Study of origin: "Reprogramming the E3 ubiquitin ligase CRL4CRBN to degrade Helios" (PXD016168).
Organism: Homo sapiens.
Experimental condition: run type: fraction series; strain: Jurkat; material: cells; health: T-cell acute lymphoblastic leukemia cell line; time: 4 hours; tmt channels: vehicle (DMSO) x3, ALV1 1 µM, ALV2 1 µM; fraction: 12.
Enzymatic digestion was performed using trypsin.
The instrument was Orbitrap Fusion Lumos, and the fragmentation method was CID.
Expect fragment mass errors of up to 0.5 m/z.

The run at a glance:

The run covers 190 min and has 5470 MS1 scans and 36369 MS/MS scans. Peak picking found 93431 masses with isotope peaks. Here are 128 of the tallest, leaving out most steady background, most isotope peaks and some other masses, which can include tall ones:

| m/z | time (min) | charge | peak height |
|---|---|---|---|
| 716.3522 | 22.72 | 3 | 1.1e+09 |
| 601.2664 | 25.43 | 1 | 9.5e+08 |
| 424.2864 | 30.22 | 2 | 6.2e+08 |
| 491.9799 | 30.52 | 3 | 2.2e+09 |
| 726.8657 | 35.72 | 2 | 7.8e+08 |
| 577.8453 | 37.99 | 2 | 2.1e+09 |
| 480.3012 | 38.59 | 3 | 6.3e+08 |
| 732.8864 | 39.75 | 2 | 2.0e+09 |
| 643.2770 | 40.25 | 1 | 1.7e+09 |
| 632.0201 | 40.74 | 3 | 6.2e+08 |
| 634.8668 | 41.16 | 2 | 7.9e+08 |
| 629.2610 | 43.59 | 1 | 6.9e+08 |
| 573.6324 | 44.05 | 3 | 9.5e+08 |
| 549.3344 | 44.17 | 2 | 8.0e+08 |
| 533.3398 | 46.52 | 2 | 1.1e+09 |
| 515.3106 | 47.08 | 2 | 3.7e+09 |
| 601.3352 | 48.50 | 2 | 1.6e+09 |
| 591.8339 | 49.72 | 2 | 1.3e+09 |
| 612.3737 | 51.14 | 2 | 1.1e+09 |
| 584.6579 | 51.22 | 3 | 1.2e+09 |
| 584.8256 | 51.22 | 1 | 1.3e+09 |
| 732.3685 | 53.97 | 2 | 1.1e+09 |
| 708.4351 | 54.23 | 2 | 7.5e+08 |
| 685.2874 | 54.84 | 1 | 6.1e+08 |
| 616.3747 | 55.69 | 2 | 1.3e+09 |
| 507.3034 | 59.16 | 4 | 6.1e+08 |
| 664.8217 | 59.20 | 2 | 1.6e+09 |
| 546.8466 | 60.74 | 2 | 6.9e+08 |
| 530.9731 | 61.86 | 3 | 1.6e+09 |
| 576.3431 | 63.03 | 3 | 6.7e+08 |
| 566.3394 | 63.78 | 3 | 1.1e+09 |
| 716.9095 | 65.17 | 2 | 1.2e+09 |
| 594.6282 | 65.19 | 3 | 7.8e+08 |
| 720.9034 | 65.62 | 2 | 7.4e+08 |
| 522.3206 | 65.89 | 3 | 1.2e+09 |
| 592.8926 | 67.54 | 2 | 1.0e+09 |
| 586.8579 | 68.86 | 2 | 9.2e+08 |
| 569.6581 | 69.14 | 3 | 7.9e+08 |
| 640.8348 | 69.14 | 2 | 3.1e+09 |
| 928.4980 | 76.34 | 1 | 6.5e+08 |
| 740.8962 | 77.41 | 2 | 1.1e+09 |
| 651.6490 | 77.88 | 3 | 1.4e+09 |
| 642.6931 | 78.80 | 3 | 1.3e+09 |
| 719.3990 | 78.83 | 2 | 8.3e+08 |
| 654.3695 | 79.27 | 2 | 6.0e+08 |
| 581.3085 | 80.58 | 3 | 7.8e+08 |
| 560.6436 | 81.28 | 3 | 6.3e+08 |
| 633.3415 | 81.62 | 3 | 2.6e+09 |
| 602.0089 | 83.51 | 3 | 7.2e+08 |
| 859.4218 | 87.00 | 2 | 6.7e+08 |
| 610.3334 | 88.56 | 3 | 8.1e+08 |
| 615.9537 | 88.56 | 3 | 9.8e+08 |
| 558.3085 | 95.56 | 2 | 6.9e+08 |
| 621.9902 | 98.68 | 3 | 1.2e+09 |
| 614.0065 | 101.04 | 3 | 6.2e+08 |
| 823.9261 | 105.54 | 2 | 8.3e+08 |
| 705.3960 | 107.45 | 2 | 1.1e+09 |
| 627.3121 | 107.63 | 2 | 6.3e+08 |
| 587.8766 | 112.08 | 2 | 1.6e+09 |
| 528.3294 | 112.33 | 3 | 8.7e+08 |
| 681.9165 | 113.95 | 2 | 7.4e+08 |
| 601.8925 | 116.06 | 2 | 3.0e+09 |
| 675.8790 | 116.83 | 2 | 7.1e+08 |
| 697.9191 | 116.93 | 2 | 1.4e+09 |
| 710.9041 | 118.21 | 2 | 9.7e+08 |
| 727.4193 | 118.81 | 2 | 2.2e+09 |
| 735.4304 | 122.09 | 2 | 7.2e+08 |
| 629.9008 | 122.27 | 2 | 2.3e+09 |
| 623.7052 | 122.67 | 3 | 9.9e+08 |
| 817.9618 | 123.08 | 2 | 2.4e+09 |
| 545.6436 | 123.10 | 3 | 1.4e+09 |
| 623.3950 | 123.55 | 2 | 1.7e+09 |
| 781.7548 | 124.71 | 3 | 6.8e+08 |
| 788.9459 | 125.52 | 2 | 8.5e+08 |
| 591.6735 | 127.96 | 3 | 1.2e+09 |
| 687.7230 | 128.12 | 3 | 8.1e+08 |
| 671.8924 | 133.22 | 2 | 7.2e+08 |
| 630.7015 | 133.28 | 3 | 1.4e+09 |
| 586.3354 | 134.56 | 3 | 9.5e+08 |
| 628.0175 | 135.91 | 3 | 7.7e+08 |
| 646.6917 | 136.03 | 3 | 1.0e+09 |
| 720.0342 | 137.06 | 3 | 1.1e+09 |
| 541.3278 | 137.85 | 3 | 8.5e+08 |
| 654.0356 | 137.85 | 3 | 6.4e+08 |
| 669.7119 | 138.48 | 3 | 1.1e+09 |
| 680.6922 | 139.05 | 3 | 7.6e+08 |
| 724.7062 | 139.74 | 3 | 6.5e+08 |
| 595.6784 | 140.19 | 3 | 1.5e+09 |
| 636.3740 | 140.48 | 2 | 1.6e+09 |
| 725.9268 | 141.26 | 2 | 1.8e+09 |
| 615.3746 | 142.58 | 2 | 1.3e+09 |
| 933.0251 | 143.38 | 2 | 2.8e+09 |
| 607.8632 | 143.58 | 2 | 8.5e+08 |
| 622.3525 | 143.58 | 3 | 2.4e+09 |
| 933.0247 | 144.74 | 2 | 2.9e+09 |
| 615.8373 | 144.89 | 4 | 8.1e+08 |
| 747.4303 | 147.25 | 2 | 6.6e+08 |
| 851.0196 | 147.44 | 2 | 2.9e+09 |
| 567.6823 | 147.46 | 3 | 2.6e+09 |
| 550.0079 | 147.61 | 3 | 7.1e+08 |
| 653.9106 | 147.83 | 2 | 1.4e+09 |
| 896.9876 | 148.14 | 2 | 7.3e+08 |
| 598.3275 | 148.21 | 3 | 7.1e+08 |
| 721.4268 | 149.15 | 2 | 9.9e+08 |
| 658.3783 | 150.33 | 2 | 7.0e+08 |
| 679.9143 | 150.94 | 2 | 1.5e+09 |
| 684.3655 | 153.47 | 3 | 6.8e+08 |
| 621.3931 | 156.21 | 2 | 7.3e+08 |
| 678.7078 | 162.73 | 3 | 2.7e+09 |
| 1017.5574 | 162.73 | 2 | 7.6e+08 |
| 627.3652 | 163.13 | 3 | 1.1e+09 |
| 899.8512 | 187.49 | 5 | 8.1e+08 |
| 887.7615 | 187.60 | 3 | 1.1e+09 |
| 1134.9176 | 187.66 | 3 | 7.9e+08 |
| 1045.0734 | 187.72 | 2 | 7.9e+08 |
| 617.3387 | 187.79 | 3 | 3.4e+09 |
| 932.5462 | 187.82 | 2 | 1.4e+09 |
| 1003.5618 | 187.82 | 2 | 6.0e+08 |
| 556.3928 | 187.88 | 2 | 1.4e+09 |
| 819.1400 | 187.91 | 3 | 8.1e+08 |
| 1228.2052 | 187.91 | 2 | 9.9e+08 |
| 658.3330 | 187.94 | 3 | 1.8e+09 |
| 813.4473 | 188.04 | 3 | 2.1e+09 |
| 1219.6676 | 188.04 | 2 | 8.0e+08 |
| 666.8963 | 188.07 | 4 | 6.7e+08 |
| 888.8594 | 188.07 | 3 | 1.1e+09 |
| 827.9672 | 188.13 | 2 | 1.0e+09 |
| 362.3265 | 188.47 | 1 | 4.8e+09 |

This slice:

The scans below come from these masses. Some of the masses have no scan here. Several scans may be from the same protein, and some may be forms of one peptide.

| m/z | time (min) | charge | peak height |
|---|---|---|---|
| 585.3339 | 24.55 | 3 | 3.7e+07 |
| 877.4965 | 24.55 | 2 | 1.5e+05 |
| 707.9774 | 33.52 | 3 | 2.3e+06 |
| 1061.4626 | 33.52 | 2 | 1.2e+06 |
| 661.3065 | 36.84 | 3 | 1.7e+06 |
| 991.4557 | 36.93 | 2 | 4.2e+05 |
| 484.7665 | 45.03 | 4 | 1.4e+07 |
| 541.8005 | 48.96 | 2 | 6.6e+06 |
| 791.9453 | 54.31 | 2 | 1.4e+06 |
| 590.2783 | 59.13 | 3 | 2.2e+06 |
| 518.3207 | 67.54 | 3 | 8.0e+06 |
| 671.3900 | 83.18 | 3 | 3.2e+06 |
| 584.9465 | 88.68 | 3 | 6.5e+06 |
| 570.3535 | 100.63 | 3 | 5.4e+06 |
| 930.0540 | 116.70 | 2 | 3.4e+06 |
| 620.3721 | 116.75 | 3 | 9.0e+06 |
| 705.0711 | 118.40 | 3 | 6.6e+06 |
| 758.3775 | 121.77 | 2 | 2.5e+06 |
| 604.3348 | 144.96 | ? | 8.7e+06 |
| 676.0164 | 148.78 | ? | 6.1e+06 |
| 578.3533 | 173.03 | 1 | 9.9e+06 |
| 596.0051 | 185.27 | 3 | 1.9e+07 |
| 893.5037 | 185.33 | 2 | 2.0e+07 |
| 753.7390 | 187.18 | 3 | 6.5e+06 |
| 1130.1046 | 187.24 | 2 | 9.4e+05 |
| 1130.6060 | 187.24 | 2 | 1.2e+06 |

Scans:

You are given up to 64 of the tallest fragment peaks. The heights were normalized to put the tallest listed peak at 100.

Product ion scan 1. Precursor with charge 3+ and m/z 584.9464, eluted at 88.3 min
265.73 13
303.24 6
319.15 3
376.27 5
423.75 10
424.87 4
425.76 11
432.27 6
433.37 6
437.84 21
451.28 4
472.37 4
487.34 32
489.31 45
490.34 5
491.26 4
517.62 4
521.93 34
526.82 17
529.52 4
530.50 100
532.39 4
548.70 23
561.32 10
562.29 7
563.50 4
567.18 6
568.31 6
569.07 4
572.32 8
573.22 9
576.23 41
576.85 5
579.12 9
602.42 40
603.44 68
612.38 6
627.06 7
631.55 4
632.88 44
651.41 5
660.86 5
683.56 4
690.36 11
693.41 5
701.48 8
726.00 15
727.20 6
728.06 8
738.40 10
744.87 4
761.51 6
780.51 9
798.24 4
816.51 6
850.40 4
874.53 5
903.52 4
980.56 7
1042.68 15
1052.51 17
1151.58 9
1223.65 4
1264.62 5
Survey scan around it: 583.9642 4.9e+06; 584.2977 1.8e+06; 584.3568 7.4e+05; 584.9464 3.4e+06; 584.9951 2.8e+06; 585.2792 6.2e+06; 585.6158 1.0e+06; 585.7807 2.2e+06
Fragment annotation: 489.31 is y3; 632.88 is b9(2+); 576.23 is b8(2+); 602.42 is y4; 526.82 is b7(2+); 1052.51 is b7; 726.00 is b10(2+); 425.76 is b5(2+); 690.36 is b4; 561.32 is b3; 579.12 is parent-H2O(3+); 1151.58 is b8; 701.48 is y5; 303.24 is y2; 816.51 is y6; 1264.62 is b9; 490.34 is y3 13C; 472.37 is y3-NH3; 903.52 is y7; 532.39 is y8(2+); 850.40 is b5
Sequence: (tmt)-EAMEC(cam)SDVIWQR
ID confidence: 0.99

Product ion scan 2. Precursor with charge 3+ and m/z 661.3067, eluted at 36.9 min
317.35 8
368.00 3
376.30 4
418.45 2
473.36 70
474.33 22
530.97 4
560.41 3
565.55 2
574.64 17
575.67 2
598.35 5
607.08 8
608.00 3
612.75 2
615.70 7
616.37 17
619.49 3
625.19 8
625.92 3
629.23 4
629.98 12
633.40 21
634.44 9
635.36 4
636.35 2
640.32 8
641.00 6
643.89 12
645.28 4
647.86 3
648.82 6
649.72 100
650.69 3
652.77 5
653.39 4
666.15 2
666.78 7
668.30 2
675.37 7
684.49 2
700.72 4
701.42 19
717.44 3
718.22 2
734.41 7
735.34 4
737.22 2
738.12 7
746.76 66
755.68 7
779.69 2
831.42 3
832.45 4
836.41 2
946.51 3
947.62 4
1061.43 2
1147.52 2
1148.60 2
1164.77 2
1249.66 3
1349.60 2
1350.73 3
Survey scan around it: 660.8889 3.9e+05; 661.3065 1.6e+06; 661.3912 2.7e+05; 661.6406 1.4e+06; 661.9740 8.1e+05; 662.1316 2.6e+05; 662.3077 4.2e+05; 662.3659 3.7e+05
Fragment annotation: 473.36 is y2; 746.76 is b10-H2O(2+); 474.33 is y2 13C; 633.40 is y3; 574.64 is b7(2+); 634.44 is y3 13C; 640.32 is a3; 734.41 is y4; 675.37 is b9(2+); 376.30 is y1; 735.34 is y4 13C; 530.97 is b6(2+); 831.42 is b4; 717.44 is y4-NH3; 946.51 is b5; 418.45 is y5(2+); 668.30 is b3; 1349.60 is b9; 1147.52 is b7
Sequence: (tmt)-DC(cam)YYDNSTTC(cam)PK(tmt)
ID confidence: 0.99

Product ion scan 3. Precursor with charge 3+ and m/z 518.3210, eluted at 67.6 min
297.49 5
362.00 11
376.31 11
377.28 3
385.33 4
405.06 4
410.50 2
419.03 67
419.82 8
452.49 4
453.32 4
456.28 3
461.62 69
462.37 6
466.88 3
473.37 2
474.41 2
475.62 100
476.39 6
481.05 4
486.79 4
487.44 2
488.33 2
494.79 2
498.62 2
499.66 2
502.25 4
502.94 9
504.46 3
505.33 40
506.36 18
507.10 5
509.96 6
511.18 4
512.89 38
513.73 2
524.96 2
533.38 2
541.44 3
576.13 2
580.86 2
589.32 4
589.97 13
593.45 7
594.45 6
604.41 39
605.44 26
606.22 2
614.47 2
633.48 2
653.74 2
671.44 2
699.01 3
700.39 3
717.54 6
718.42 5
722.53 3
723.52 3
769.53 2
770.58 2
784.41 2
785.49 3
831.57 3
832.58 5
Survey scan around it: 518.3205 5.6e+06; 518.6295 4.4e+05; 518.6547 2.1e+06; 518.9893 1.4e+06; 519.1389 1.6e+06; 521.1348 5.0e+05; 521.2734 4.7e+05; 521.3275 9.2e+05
Fragment annotation: 475.62 is b6(2+); 419.03 is b5(2+); 505.33 is y2; 604.41 is y3; 506.36 is y2 13C; 376.31 is y1; 362.00 is b4(2+); 593.45 is b3; 717.54 is y4; 377.28 is y1 13C; 722.53 is b4; 456.28 is b2; 831.57 is y5
Sequence: (tmt)-IIHENIVEK(tmt)
ID confidence: 0.99

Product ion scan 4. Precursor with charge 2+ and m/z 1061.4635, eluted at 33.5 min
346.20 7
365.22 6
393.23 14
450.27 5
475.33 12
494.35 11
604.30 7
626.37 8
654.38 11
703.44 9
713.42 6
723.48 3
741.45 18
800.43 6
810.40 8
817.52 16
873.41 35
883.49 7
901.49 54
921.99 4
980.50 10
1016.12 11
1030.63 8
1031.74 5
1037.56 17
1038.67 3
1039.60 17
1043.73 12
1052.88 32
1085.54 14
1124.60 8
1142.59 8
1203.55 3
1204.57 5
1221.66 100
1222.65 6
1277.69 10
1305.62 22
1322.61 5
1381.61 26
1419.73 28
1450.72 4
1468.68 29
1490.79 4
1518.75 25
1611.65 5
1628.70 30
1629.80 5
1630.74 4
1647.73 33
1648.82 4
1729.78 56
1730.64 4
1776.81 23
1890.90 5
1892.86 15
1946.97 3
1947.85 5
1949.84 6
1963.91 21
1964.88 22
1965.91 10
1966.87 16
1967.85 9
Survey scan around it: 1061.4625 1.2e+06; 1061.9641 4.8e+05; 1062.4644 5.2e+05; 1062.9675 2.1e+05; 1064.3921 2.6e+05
Fragment annotation: 1221.66 is y11; 1729.78 is y15; 901.49 is b5; 873.41 is a5; 1647.73 is b12; 1052.88 is parent-H2O(2+); 1628.70 is y14; 1468.68 is y13; 1419.73 is b10; 1381.61 is y12; 1518.75 is b11; 1776.81 is b13; 1305.62 is b9; 741.45 is b4; 1037.56 is y9; 817.52 is y7; 393.23 is b1; 1085.54 is b7; 475.33 is y4; 494.35 is b2; 654.38 is b3; 1277.69 is a9; 980.50 is y8 or b6-H2O; 703.44 is y6; 1142.59 is b8; 1124.60 is y10; 626.37 is a3; 604.30 is y5; 346.20 is y3; 883.49 is b5-H2O; 713.42 is a4; 1222.65 is y11 13C; 800.43 is y7-NH3; 365.22 is a1; 1947.85 is b15; 1890.90 is b14; 1611.65 is y14-NH3; 1204.57 is y11-NH3; 1450.72 is y13-H2O; 1730.64 is y15 13C; 1648.82 is b12 13C; 1490.79 is a11; 723.48 is b4-H2O; 1203.55 is y11-H2O; 1038.67 is y9 13C
Sequence: (tmt)-YTC(cam)SC(cam)PSGYNVEENGR
ID confidence: 0.99

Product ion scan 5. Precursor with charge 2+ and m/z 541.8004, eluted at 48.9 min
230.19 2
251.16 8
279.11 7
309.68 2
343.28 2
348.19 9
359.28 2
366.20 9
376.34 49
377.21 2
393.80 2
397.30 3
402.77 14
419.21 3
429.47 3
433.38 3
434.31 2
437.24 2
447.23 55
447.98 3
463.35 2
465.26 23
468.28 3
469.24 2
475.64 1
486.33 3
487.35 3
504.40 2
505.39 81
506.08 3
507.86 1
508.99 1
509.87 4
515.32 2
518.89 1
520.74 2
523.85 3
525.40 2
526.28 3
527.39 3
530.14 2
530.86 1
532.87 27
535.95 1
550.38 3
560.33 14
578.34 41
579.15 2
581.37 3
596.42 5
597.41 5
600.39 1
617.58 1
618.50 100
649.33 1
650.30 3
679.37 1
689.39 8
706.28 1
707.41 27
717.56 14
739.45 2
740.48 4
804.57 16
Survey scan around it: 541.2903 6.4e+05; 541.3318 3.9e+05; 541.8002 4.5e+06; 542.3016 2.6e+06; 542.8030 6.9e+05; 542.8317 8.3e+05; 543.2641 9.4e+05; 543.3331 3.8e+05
Fragment annotation: 618.50 is y3; 505.39 is y2; 447.23 is b4-H2O; 376.34 is y1; 578.34 is b5; 707.41 is b6; 532.87 is parent-H2O(2+); 465.26 is b4; 804.57 is y5; 402.77 is y5(2+); 717.56 is y4; 560.33 is b5-H2O; 366.20 is b3; 348.19 is b3-H2O; 251.16 is a2; 689.39 is b6-H2O; 279.11 is b2; 550.38 is a5; 437.24 is a4; 579.15 is b5 13C; 377.21 is y1 13C
Sequence: DYSVLEK(tmt)
ID confidence: 0.99

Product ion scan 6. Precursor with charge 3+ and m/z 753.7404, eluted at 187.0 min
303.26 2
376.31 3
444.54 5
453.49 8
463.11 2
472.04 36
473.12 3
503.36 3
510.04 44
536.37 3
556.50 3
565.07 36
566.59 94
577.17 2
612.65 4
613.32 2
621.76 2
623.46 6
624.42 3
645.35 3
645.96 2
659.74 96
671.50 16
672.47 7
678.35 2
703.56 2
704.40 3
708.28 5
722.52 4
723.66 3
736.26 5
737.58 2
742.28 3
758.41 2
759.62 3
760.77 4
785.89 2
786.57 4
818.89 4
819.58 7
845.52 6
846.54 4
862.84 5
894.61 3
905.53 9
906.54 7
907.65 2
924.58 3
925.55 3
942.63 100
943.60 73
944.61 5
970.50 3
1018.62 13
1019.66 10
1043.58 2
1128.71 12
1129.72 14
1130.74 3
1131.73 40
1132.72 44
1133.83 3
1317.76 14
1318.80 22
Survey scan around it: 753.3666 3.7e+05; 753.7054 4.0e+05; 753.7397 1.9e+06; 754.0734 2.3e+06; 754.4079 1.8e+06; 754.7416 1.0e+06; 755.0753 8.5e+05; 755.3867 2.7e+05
Fragment annotation: 942.63 is y9; 659.74 is b9(2+); 566.59 is b8(2+); 943.60 is y9 13C; 510.04 is b7(2+); 1131.73 is b8; 472.04 is y9(2+); 565.07 is y10(2+); 671.50 is y6; 1317.76 is b9; 1018.62 is b7; 1128.71 is y10; 1019.66 is b7 13C; 905.53 is b6; 672.47 is y6 13C; 906.54 is b6 13C; 845.52 is y8; 846.54 is y8 13C; 503.36 is y4; 924.58 is y9-H2O
Sequence: (tmt)-TALC(cam)TELLWPSSPASLQR
ID confidence: 0.99

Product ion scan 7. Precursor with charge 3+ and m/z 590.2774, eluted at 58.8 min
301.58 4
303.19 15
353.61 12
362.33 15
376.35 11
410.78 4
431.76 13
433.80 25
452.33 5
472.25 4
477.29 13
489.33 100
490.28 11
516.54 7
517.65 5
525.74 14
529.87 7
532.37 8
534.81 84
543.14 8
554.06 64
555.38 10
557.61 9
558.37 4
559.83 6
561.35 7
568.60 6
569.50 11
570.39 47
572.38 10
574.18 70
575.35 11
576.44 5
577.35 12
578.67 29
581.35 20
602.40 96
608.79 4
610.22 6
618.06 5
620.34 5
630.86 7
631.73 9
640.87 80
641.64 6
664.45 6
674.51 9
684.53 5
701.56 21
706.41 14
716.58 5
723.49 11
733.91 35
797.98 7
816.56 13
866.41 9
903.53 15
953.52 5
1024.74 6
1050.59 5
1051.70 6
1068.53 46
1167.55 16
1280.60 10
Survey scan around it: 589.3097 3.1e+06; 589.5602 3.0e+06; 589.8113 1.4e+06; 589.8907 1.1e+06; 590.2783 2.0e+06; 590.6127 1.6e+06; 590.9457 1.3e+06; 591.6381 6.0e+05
Relative to scan 1, the neutral mass is about 15.99 Da heavier. Shared peaks include scan 1's y2, y3, y4, y5, y6, y7 and y8(2+). Shifted by that mass, divided by the ion's charge: that scan's b3 to 577.35, b4 to 706.41, b5 to 866.41, b5(2+) to 433.80, b7 to 1068.53.
Fragment annotation: 489.33 is y3; 602.40 is y4; 534.81 is b7(2+); 640.87 is b9(2+); 1068.53 is b7; 733.91 is b10(2+); 433.80 is b5(2+); 701.56 is y5; 1167.55 is b8; 903.53 is y7; 303.19 is y2; 525.74 is b7-H2O(2+); 706.41 is b4; 477.29 is b6(2+); 816.56 is y6; 577.35 is b3; 490.28 is y3 13C; 1280.60 is b9; 866.41 is b5; 532.37 is y8(2+); 797.98 is b11(2+); 953.52 is b6; 452.33 is y7(2+); 684.53 is y5-NH3; 472.25 is y3-NH3
Sequence: (tmt)-EAM(ox)EC(cam)SDVIWQR
ID confidence: 0.99

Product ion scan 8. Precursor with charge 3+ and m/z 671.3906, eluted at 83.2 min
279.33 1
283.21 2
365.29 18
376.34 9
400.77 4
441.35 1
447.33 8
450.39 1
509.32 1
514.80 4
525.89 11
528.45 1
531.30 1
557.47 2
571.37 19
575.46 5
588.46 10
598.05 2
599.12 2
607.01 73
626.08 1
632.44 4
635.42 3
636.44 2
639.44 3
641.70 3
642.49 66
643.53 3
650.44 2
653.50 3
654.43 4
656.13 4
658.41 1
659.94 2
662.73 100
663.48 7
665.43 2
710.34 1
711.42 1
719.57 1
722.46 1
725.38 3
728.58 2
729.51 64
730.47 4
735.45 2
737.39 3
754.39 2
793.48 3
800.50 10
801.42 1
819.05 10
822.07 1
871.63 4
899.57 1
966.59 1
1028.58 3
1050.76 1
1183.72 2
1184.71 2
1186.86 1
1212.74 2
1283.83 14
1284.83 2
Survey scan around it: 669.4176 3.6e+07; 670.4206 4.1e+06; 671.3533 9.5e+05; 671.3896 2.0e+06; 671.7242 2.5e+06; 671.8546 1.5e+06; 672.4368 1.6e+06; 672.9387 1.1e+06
Fragment annotation: 607.01 is b10(2+) or y10(2+); 642.49 is b11(2+); 729.51 is y5; 571.37 is b9(2+); 365.29 is y5(2+); 1283.83 is b11; 800.50 is y6 or b6; 819.05 is b15(2+); 376.34 is y1; 447.33 is y2; 575.46 is y3; 632.44 is y4; 730.47 is y5 13C; 871.63 is y7; 514.80 is b8(2+); 639.44 is b4-NH3; 1028.58 is b8; 650.44 is y11(2+); 1284.83 is b11 13C
Sequence: (tmt)-GQIQGSVELAAPGQAK(tmt)
ID confidence: 0.99

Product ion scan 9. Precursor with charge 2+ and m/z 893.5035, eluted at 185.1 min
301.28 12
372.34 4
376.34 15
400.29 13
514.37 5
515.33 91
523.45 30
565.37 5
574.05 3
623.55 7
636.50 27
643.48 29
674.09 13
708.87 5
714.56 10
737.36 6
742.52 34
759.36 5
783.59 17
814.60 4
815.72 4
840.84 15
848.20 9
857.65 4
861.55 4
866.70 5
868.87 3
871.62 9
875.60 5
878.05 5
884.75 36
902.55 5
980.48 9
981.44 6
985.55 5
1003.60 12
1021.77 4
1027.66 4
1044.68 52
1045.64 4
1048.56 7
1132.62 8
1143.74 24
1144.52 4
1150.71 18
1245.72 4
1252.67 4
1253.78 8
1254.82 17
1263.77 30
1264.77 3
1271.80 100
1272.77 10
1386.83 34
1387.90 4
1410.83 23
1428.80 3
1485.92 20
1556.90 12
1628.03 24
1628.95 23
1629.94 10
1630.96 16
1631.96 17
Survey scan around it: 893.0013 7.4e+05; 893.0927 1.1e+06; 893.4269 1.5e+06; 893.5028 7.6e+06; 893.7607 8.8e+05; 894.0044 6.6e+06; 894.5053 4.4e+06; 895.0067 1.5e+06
Fragment annotation: 1271.80 is y8; 515.33 is b3; 1044.68 is y6; 1386.83 is y9; 742.52 is b5; 1263.77 is b9; 523.45 is y2; 643.48 is b4; 636.50 is y3; 1143.74 is y7; 1410.83 is b10; 1485.92 is y10; 1150.71 is b8; 783.59 is y4; 1254.82 is y8-NH3; 376.34 is y1; 400.29 is b2; 301.28 is b1; 1003.60 is b7; 714.56 is a5; 1272.77 is y8 13C; 1253.78 is y8-H2O; 1132.62 is b8-H2O; 866.70 is y5-H2O; 985.55 is b7-H2O; 902.55 is b6; 1245.72 is b9-H2O; 1027.66 is y6-NH3; 1045.64 is y6 13C; 372.34 is a2; 1387.90 is y9 13C; 1264.77 is b9 13C
Sequence: (tmt)-AVDQVC(cam)TFLFK(tmt)
ID confidence: 0.99

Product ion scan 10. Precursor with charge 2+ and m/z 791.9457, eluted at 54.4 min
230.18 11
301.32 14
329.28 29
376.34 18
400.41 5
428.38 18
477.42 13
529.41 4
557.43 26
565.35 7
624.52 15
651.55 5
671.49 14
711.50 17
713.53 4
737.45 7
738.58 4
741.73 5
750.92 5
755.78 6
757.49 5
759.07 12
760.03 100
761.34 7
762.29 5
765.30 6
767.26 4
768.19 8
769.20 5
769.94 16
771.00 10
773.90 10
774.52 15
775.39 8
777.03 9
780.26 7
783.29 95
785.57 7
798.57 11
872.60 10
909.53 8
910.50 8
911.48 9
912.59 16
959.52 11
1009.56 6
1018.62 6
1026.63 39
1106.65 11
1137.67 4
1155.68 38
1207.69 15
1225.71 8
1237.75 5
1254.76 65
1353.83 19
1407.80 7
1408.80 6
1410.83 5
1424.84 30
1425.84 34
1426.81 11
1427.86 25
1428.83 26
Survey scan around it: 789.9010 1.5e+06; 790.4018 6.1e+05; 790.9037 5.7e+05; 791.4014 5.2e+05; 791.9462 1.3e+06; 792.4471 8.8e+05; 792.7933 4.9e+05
Fragment annotation: 783.29 is parent-H2O(2+); 1254.76 is y9; 1026.63 is y7; 1155.68 is y8; 329.28 is b1; 557.43 is b3; 428.38 is b2; 376.34 is y1; 711.50 is y4; 912.59 is y6; 624.52 is y3; 1207.69 is b9; 301.32 is a1; 671.49 is b4; 477.42 is y2; 798.57 is y5; 1106.65 is b8; 959.52 is b7; 872.60 is b6; 785.57 is b5; 1009.56 is y7-NH3; 400.41 is a2; 1237.75 is y9-NH3; 757.49 is a5; 1137.67 is y8-H2O; 529.41 is a3
Sequence: (tmt)-VVENNSSFTK(tmt)
ID confidence: 0.99

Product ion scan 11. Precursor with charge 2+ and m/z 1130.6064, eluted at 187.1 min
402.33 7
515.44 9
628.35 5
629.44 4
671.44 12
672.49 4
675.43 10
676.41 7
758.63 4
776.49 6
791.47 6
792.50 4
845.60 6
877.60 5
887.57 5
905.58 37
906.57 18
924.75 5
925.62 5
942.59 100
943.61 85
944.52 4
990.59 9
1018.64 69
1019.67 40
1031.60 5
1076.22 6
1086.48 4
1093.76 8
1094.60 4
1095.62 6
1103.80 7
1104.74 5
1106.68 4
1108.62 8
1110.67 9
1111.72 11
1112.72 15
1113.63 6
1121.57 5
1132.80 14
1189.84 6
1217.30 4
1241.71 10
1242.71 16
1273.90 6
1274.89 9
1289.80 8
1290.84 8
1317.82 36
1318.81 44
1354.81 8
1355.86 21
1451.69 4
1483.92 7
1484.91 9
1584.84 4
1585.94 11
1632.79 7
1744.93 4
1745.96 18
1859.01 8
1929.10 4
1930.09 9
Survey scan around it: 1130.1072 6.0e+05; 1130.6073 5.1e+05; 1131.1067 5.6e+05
Fragment annotation: 942.59 is y9; 1018.64 is b7; 1019.67 is b7 13C; 905.58 is b6; 1317.82 is b9; 906.57 is b6 13C; 671.44 is y6; 1111.72 is y10-NH3; 1241.71 is y11; 675.43 is b4; 515.44 is b3; 1110.67 is y10-H2O; 990.59 is a7; 1289.80 is a9; 1354.81 is y12; 402.33 is b2; 1103.80 is a8; 776.49 is b5; 845.60 is y8; 925.62 is y9-NH3; 887.57 is b6-H2O; 877.60 is a6; 672.49 is y6 13C; 1584.84 is y14; 1744.93 is y15
Sequence: (tmt)-TALC(cam)TELLWPSSPASLQR at M+1
ID confidence: 0.99

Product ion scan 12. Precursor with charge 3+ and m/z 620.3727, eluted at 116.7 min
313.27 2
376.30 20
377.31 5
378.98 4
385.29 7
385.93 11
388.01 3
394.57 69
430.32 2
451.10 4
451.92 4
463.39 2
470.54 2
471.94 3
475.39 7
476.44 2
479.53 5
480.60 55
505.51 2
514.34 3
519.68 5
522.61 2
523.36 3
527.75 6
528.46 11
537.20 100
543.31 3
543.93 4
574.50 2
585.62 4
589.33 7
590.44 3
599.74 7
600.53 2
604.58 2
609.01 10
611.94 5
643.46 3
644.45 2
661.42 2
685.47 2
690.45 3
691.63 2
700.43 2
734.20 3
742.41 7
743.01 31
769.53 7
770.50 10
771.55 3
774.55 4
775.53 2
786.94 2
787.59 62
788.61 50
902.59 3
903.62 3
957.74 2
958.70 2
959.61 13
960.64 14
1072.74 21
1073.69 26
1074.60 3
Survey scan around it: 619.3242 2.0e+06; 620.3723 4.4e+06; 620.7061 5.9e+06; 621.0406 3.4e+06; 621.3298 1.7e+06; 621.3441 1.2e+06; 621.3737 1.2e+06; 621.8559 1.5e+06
Fragment annotation: 537.20 is b9(2+); 394.57 is y5(2+); 787.59 is y5; 480.60 is b8(2+); 1072.74 is b9; 376.30 is y1; 959.61 is b8; 770.50 is y5-NH3; 769.53 is y5-H2O; 475.39 is y2; 377.31 is y1 13C; 479.53 is y7(2+); 774.55 is b6; 690.45 is y4; 771.55 is y5-NH3 13C; 902.59 is b7; 543.31 is y8(2+); 775.53 is b6 13C; 957.74 is y7; 430.32 is b2; 574.50 is b4; 476.44 is y2 13C; 661.42 is b5; 691.63 is y4 13C
Sequence: (tmt)-SLGSSIQGLPTNVK(tmt)
ID confidence: 0.99

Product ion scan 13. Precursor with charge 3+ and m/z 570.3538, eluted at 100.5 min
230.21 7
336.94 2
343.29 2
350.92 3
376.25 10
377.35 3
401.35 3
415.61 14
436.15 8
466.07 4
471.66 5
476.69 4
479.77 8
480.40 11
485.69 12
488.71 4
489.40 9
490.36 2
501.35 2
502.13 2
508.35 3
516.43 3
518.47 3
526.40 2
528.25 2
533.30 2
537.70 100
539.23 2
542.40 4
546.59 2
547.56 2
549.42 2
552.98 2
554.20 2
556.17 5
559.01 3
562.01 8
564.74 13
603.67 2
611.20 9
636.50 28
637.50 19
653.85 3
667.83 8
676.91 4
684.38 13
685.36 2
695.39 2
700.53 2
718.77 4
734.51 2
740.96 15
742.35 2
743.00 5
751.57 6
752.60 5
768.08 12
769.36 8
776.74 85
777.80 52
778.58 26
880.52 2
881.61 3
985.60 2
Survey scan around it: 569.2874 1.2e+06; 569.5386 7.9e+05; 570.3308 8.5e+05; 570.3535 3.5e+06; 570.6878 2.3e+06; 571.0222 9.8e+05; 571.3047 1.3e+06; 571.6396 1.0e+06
Fragment annotation: 537.70 is b5(2+); 636.50 is y3; 415.61 is b3(2+); 684.38 is y7(2+); 564.74 is parent-H2O(3+); 376.25 is y1 or y4(2+); 611.20 is b6(2+); 489.40 is y2; 479.77 is b4(2+); 751.57 is y4; 350.92 is b2(2+); 490.36 is y2 13C; 880.52 is y5
Sequence: (tmt)-IK(tmt)EEDFLK(tmt)
ID confidence: 0.99

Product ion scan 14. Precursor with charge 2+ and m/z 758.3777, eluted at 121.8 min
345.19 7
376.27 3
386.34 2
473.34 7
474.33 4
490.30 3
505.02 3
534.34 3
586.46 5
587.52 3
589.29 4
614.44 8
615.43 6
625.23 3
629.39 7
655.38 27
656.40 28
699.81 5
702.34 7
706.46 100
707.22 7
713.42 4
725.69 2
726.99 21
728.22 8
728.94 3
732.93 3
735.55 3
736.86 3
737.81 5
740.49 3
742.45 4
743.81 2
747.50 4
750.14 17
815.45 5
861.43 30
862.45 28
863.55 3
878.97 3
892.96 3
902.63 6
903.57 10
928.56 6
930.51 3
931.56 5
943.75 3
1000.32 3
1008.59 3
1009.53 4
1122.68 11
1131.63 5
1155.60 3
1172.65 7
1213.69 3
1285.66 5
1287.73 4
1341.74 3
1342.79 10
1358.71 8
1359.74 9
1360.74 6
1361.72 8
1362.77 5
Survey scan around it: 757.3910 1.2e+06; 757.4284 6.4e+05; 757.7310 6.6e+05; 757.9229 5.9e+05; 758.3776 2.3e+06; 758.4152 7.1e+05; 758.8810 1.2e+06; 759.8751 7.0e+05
Fragment annotation: 861.43 is b5; 655.38 is y5; 473.34 is b2; 345.19 is b1; 1341.74 is b9; 1008.59 is b6; 930.51 is y7; 490.30 is y4-H2O
Sequence: (tmt)-DQIC(cam)DFLYGR
ID confidence: 0.98

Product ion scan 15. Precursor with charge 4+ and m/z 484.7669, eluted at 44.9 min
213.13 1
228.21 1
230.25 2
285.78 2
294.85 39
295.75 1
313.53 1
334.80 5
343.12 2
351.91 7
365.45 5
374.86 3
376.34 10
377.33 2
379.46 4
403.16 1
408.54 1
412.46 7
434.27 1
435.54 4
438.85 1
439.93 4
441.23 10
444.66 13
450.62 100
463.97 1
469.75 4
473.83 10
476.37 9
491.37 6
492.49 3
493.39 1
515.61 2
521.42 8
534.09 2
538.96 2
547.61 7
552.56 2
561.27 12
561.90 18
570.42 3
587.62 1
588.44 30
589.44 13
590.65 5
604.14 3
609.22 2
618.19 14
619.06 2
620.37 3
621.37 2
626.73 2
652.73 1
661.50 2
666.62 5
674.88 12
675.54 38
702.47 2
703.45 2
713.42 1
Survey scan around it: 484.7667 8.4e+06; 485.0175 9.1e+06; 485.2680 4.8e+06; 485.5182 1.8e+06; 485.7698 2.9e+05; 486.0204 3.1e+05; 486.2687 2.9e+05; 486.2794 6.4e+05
Fragment annotation: 450.62 is b9(3+); 294.85 is y3(2+); 588.44 is y3; 618.19 is b8(2+); 589.44 is y3 13C; 561.27 is b7(2+); 674.88 is b9(2+); 376.34 is y1; 491.37 is y2; 620.37 is b3; 570.42 is y3-H2O; 492.49 is y2 13C; 702.47 is y4; 377.33 is y1 13C
Sequence: (tmt)-QFDHLNHLNPDK(tmt)
ID confidence: 0.99

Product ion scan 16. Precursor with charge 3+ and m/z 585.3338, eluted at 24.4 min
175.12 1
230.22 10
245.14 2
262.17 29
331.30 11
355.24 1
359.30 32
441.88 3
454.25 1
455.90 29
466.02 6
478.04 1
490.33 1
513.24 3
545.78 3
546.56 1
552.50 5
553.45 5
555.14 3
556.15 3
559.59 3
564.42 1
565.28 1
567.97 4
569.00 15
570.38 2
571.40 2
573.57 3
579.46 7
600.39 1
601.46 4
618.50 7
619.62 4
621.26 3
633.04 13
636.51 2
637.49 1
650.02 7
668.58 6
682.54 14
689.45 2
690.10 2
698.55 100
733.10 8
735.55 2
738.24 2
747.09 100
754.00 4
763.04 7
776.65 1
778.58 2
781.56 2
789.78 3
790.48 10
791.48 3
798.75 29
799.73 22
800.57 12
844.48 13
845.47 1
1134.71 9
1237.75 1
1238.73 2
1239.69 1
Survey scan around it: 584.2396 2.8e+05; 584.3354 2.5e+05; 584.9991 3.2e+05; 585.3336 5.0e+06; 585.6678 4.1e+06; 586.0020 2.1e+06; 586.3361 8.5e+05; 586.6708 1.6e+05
Fragment annotation: 698.55 is y10(2+); 747.09 is b9(2+); 359.30 is b1; 455.90 is b4(2+); 262.17 is y2; 569.00 is b6(2+); 682.54 is b8(2+); 633.04 is b7(2+); 844.48 is y7; 331.30 is a1; 790.48 is b10(2+); 618.50 is y5; 650.02 is y9(2+); 579.46 is parent-H2O(3+); 553.45 is b3; 689.45 is y10-H2O(2+); 781.56 is b10-H2O(2+); 845.47 is y7 13C
Sequence: (tmt)-EPPK(tmt)PEQVESR
ID confidence: 0.99

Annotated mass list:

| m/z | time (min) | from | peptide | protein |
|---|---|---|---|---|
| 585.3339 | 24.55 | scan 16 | (tmt)-EPPK(tmt)PEQVESR | PLIN3 |
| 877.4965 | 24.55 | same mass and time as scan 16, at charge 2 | (tmt)-EPPK(tmt)PEQVESR | PLIN3 |
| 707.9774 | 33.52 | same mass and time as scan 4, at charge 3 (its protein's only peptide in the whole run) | (tmt)-YTC(cam)SC(cam)PSGYNVEENGR | VLDLR (rests on one peptide) |
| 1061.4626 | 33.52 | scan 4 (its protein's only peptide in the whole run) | (tmt)-YTC(cam)SC(cam)PSGYNVEENGR | VLDLR (rests on one peptide) |
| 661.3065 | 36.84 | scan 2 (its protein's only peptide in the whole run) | (tmt)-DC(cam)YYDNSTTC(cam)PK(tmt) | DEF8 (rests on one peptide) |
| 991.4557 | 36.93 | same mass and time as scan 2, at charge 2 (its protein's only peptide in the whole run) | (tmt)-DC(cam)YYDNSTTC(cam)PK(tmt) | DEF8 (rests on one peptide) |
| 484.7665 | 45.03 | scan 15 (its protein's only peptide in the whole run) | (tmt)-QFDHLNHLNPDK(tmt) | NUCB2 (rests on one peptide) |
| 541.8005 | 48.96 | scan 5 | DYSVLEK(tmt) | RBBP6 |
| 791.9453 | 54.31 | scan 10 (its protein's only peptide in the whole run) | (tmt)-VVENNSSFTK(tmt) | METTL4 (rests on one peptide) |
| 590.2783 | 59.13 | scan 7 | (tmt)-EAM(ox)EC(cam)SDVIWQR | LANCL2 |
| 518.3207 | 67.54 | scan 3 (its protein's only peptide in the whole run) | (tmt)-IIHENIVEK(tmt) | CENPN (rests on one peptide) |
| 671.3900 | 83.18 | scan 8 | (tmt)-GQIQGSVELAAPGQAK(tmt) | GSDMD |
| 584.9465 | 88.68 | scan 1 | (tmt)-EAMEC(cam)SDVIWQR | LANCL2 |
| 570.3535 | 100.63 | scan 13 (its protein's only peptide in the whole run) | (tmt)-IK(tmt)EEDFLK(tmt) | PUS10 (rests on one peptide) |
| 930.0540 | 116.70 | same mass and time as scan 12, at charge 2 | (tmt)-SLGSSIQGLPTNVK(tmt) | PLIN3 |
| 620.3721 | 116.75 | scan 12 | (tmt)-SLGSSIQGLPTNVK(tmt) | PLIN3 |
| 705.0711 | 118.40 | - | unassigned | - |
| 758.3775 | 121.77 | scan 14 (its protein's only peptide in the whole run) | (tmt)-DQIC(cam)DFLYGR | RECQL4 (rests on one peptide) |
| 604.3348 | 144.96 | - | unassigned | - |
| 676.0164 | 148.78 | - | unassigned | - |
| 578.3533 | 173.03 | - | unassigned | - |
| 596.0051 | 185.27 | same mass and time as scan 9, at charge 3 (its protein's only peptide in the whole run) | (tmt)-AVDQVC(cam)TFLFK(tmt) | RNF113A (rests on one peptide) |
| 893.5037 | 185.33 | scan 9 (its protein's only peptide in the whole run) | (tmt)-AVDQVC(cam)TFLFK(tmt) | RNF113A (rests on one peptide) |
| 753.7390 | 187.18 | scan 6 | (tmt)-TALC(cam)TELLWPSSPASLQR | ANKRD50 |
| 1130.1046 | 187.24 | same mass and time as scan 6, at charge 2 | (tmt)-TALC(cam)TELLWPSSPASLQR | ANKRD50 |
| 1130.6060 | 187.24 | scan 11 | (tmt)-TALC(cam)TELLWPSSPASLQR at M+1 | ANKRD50 |

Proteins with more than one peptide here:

- Scans 12 and 16: 2 peptides of Perilipin-3 (PLIN3, O60664). These scans cover residues 315-325 and 343-356 of its 434 residues.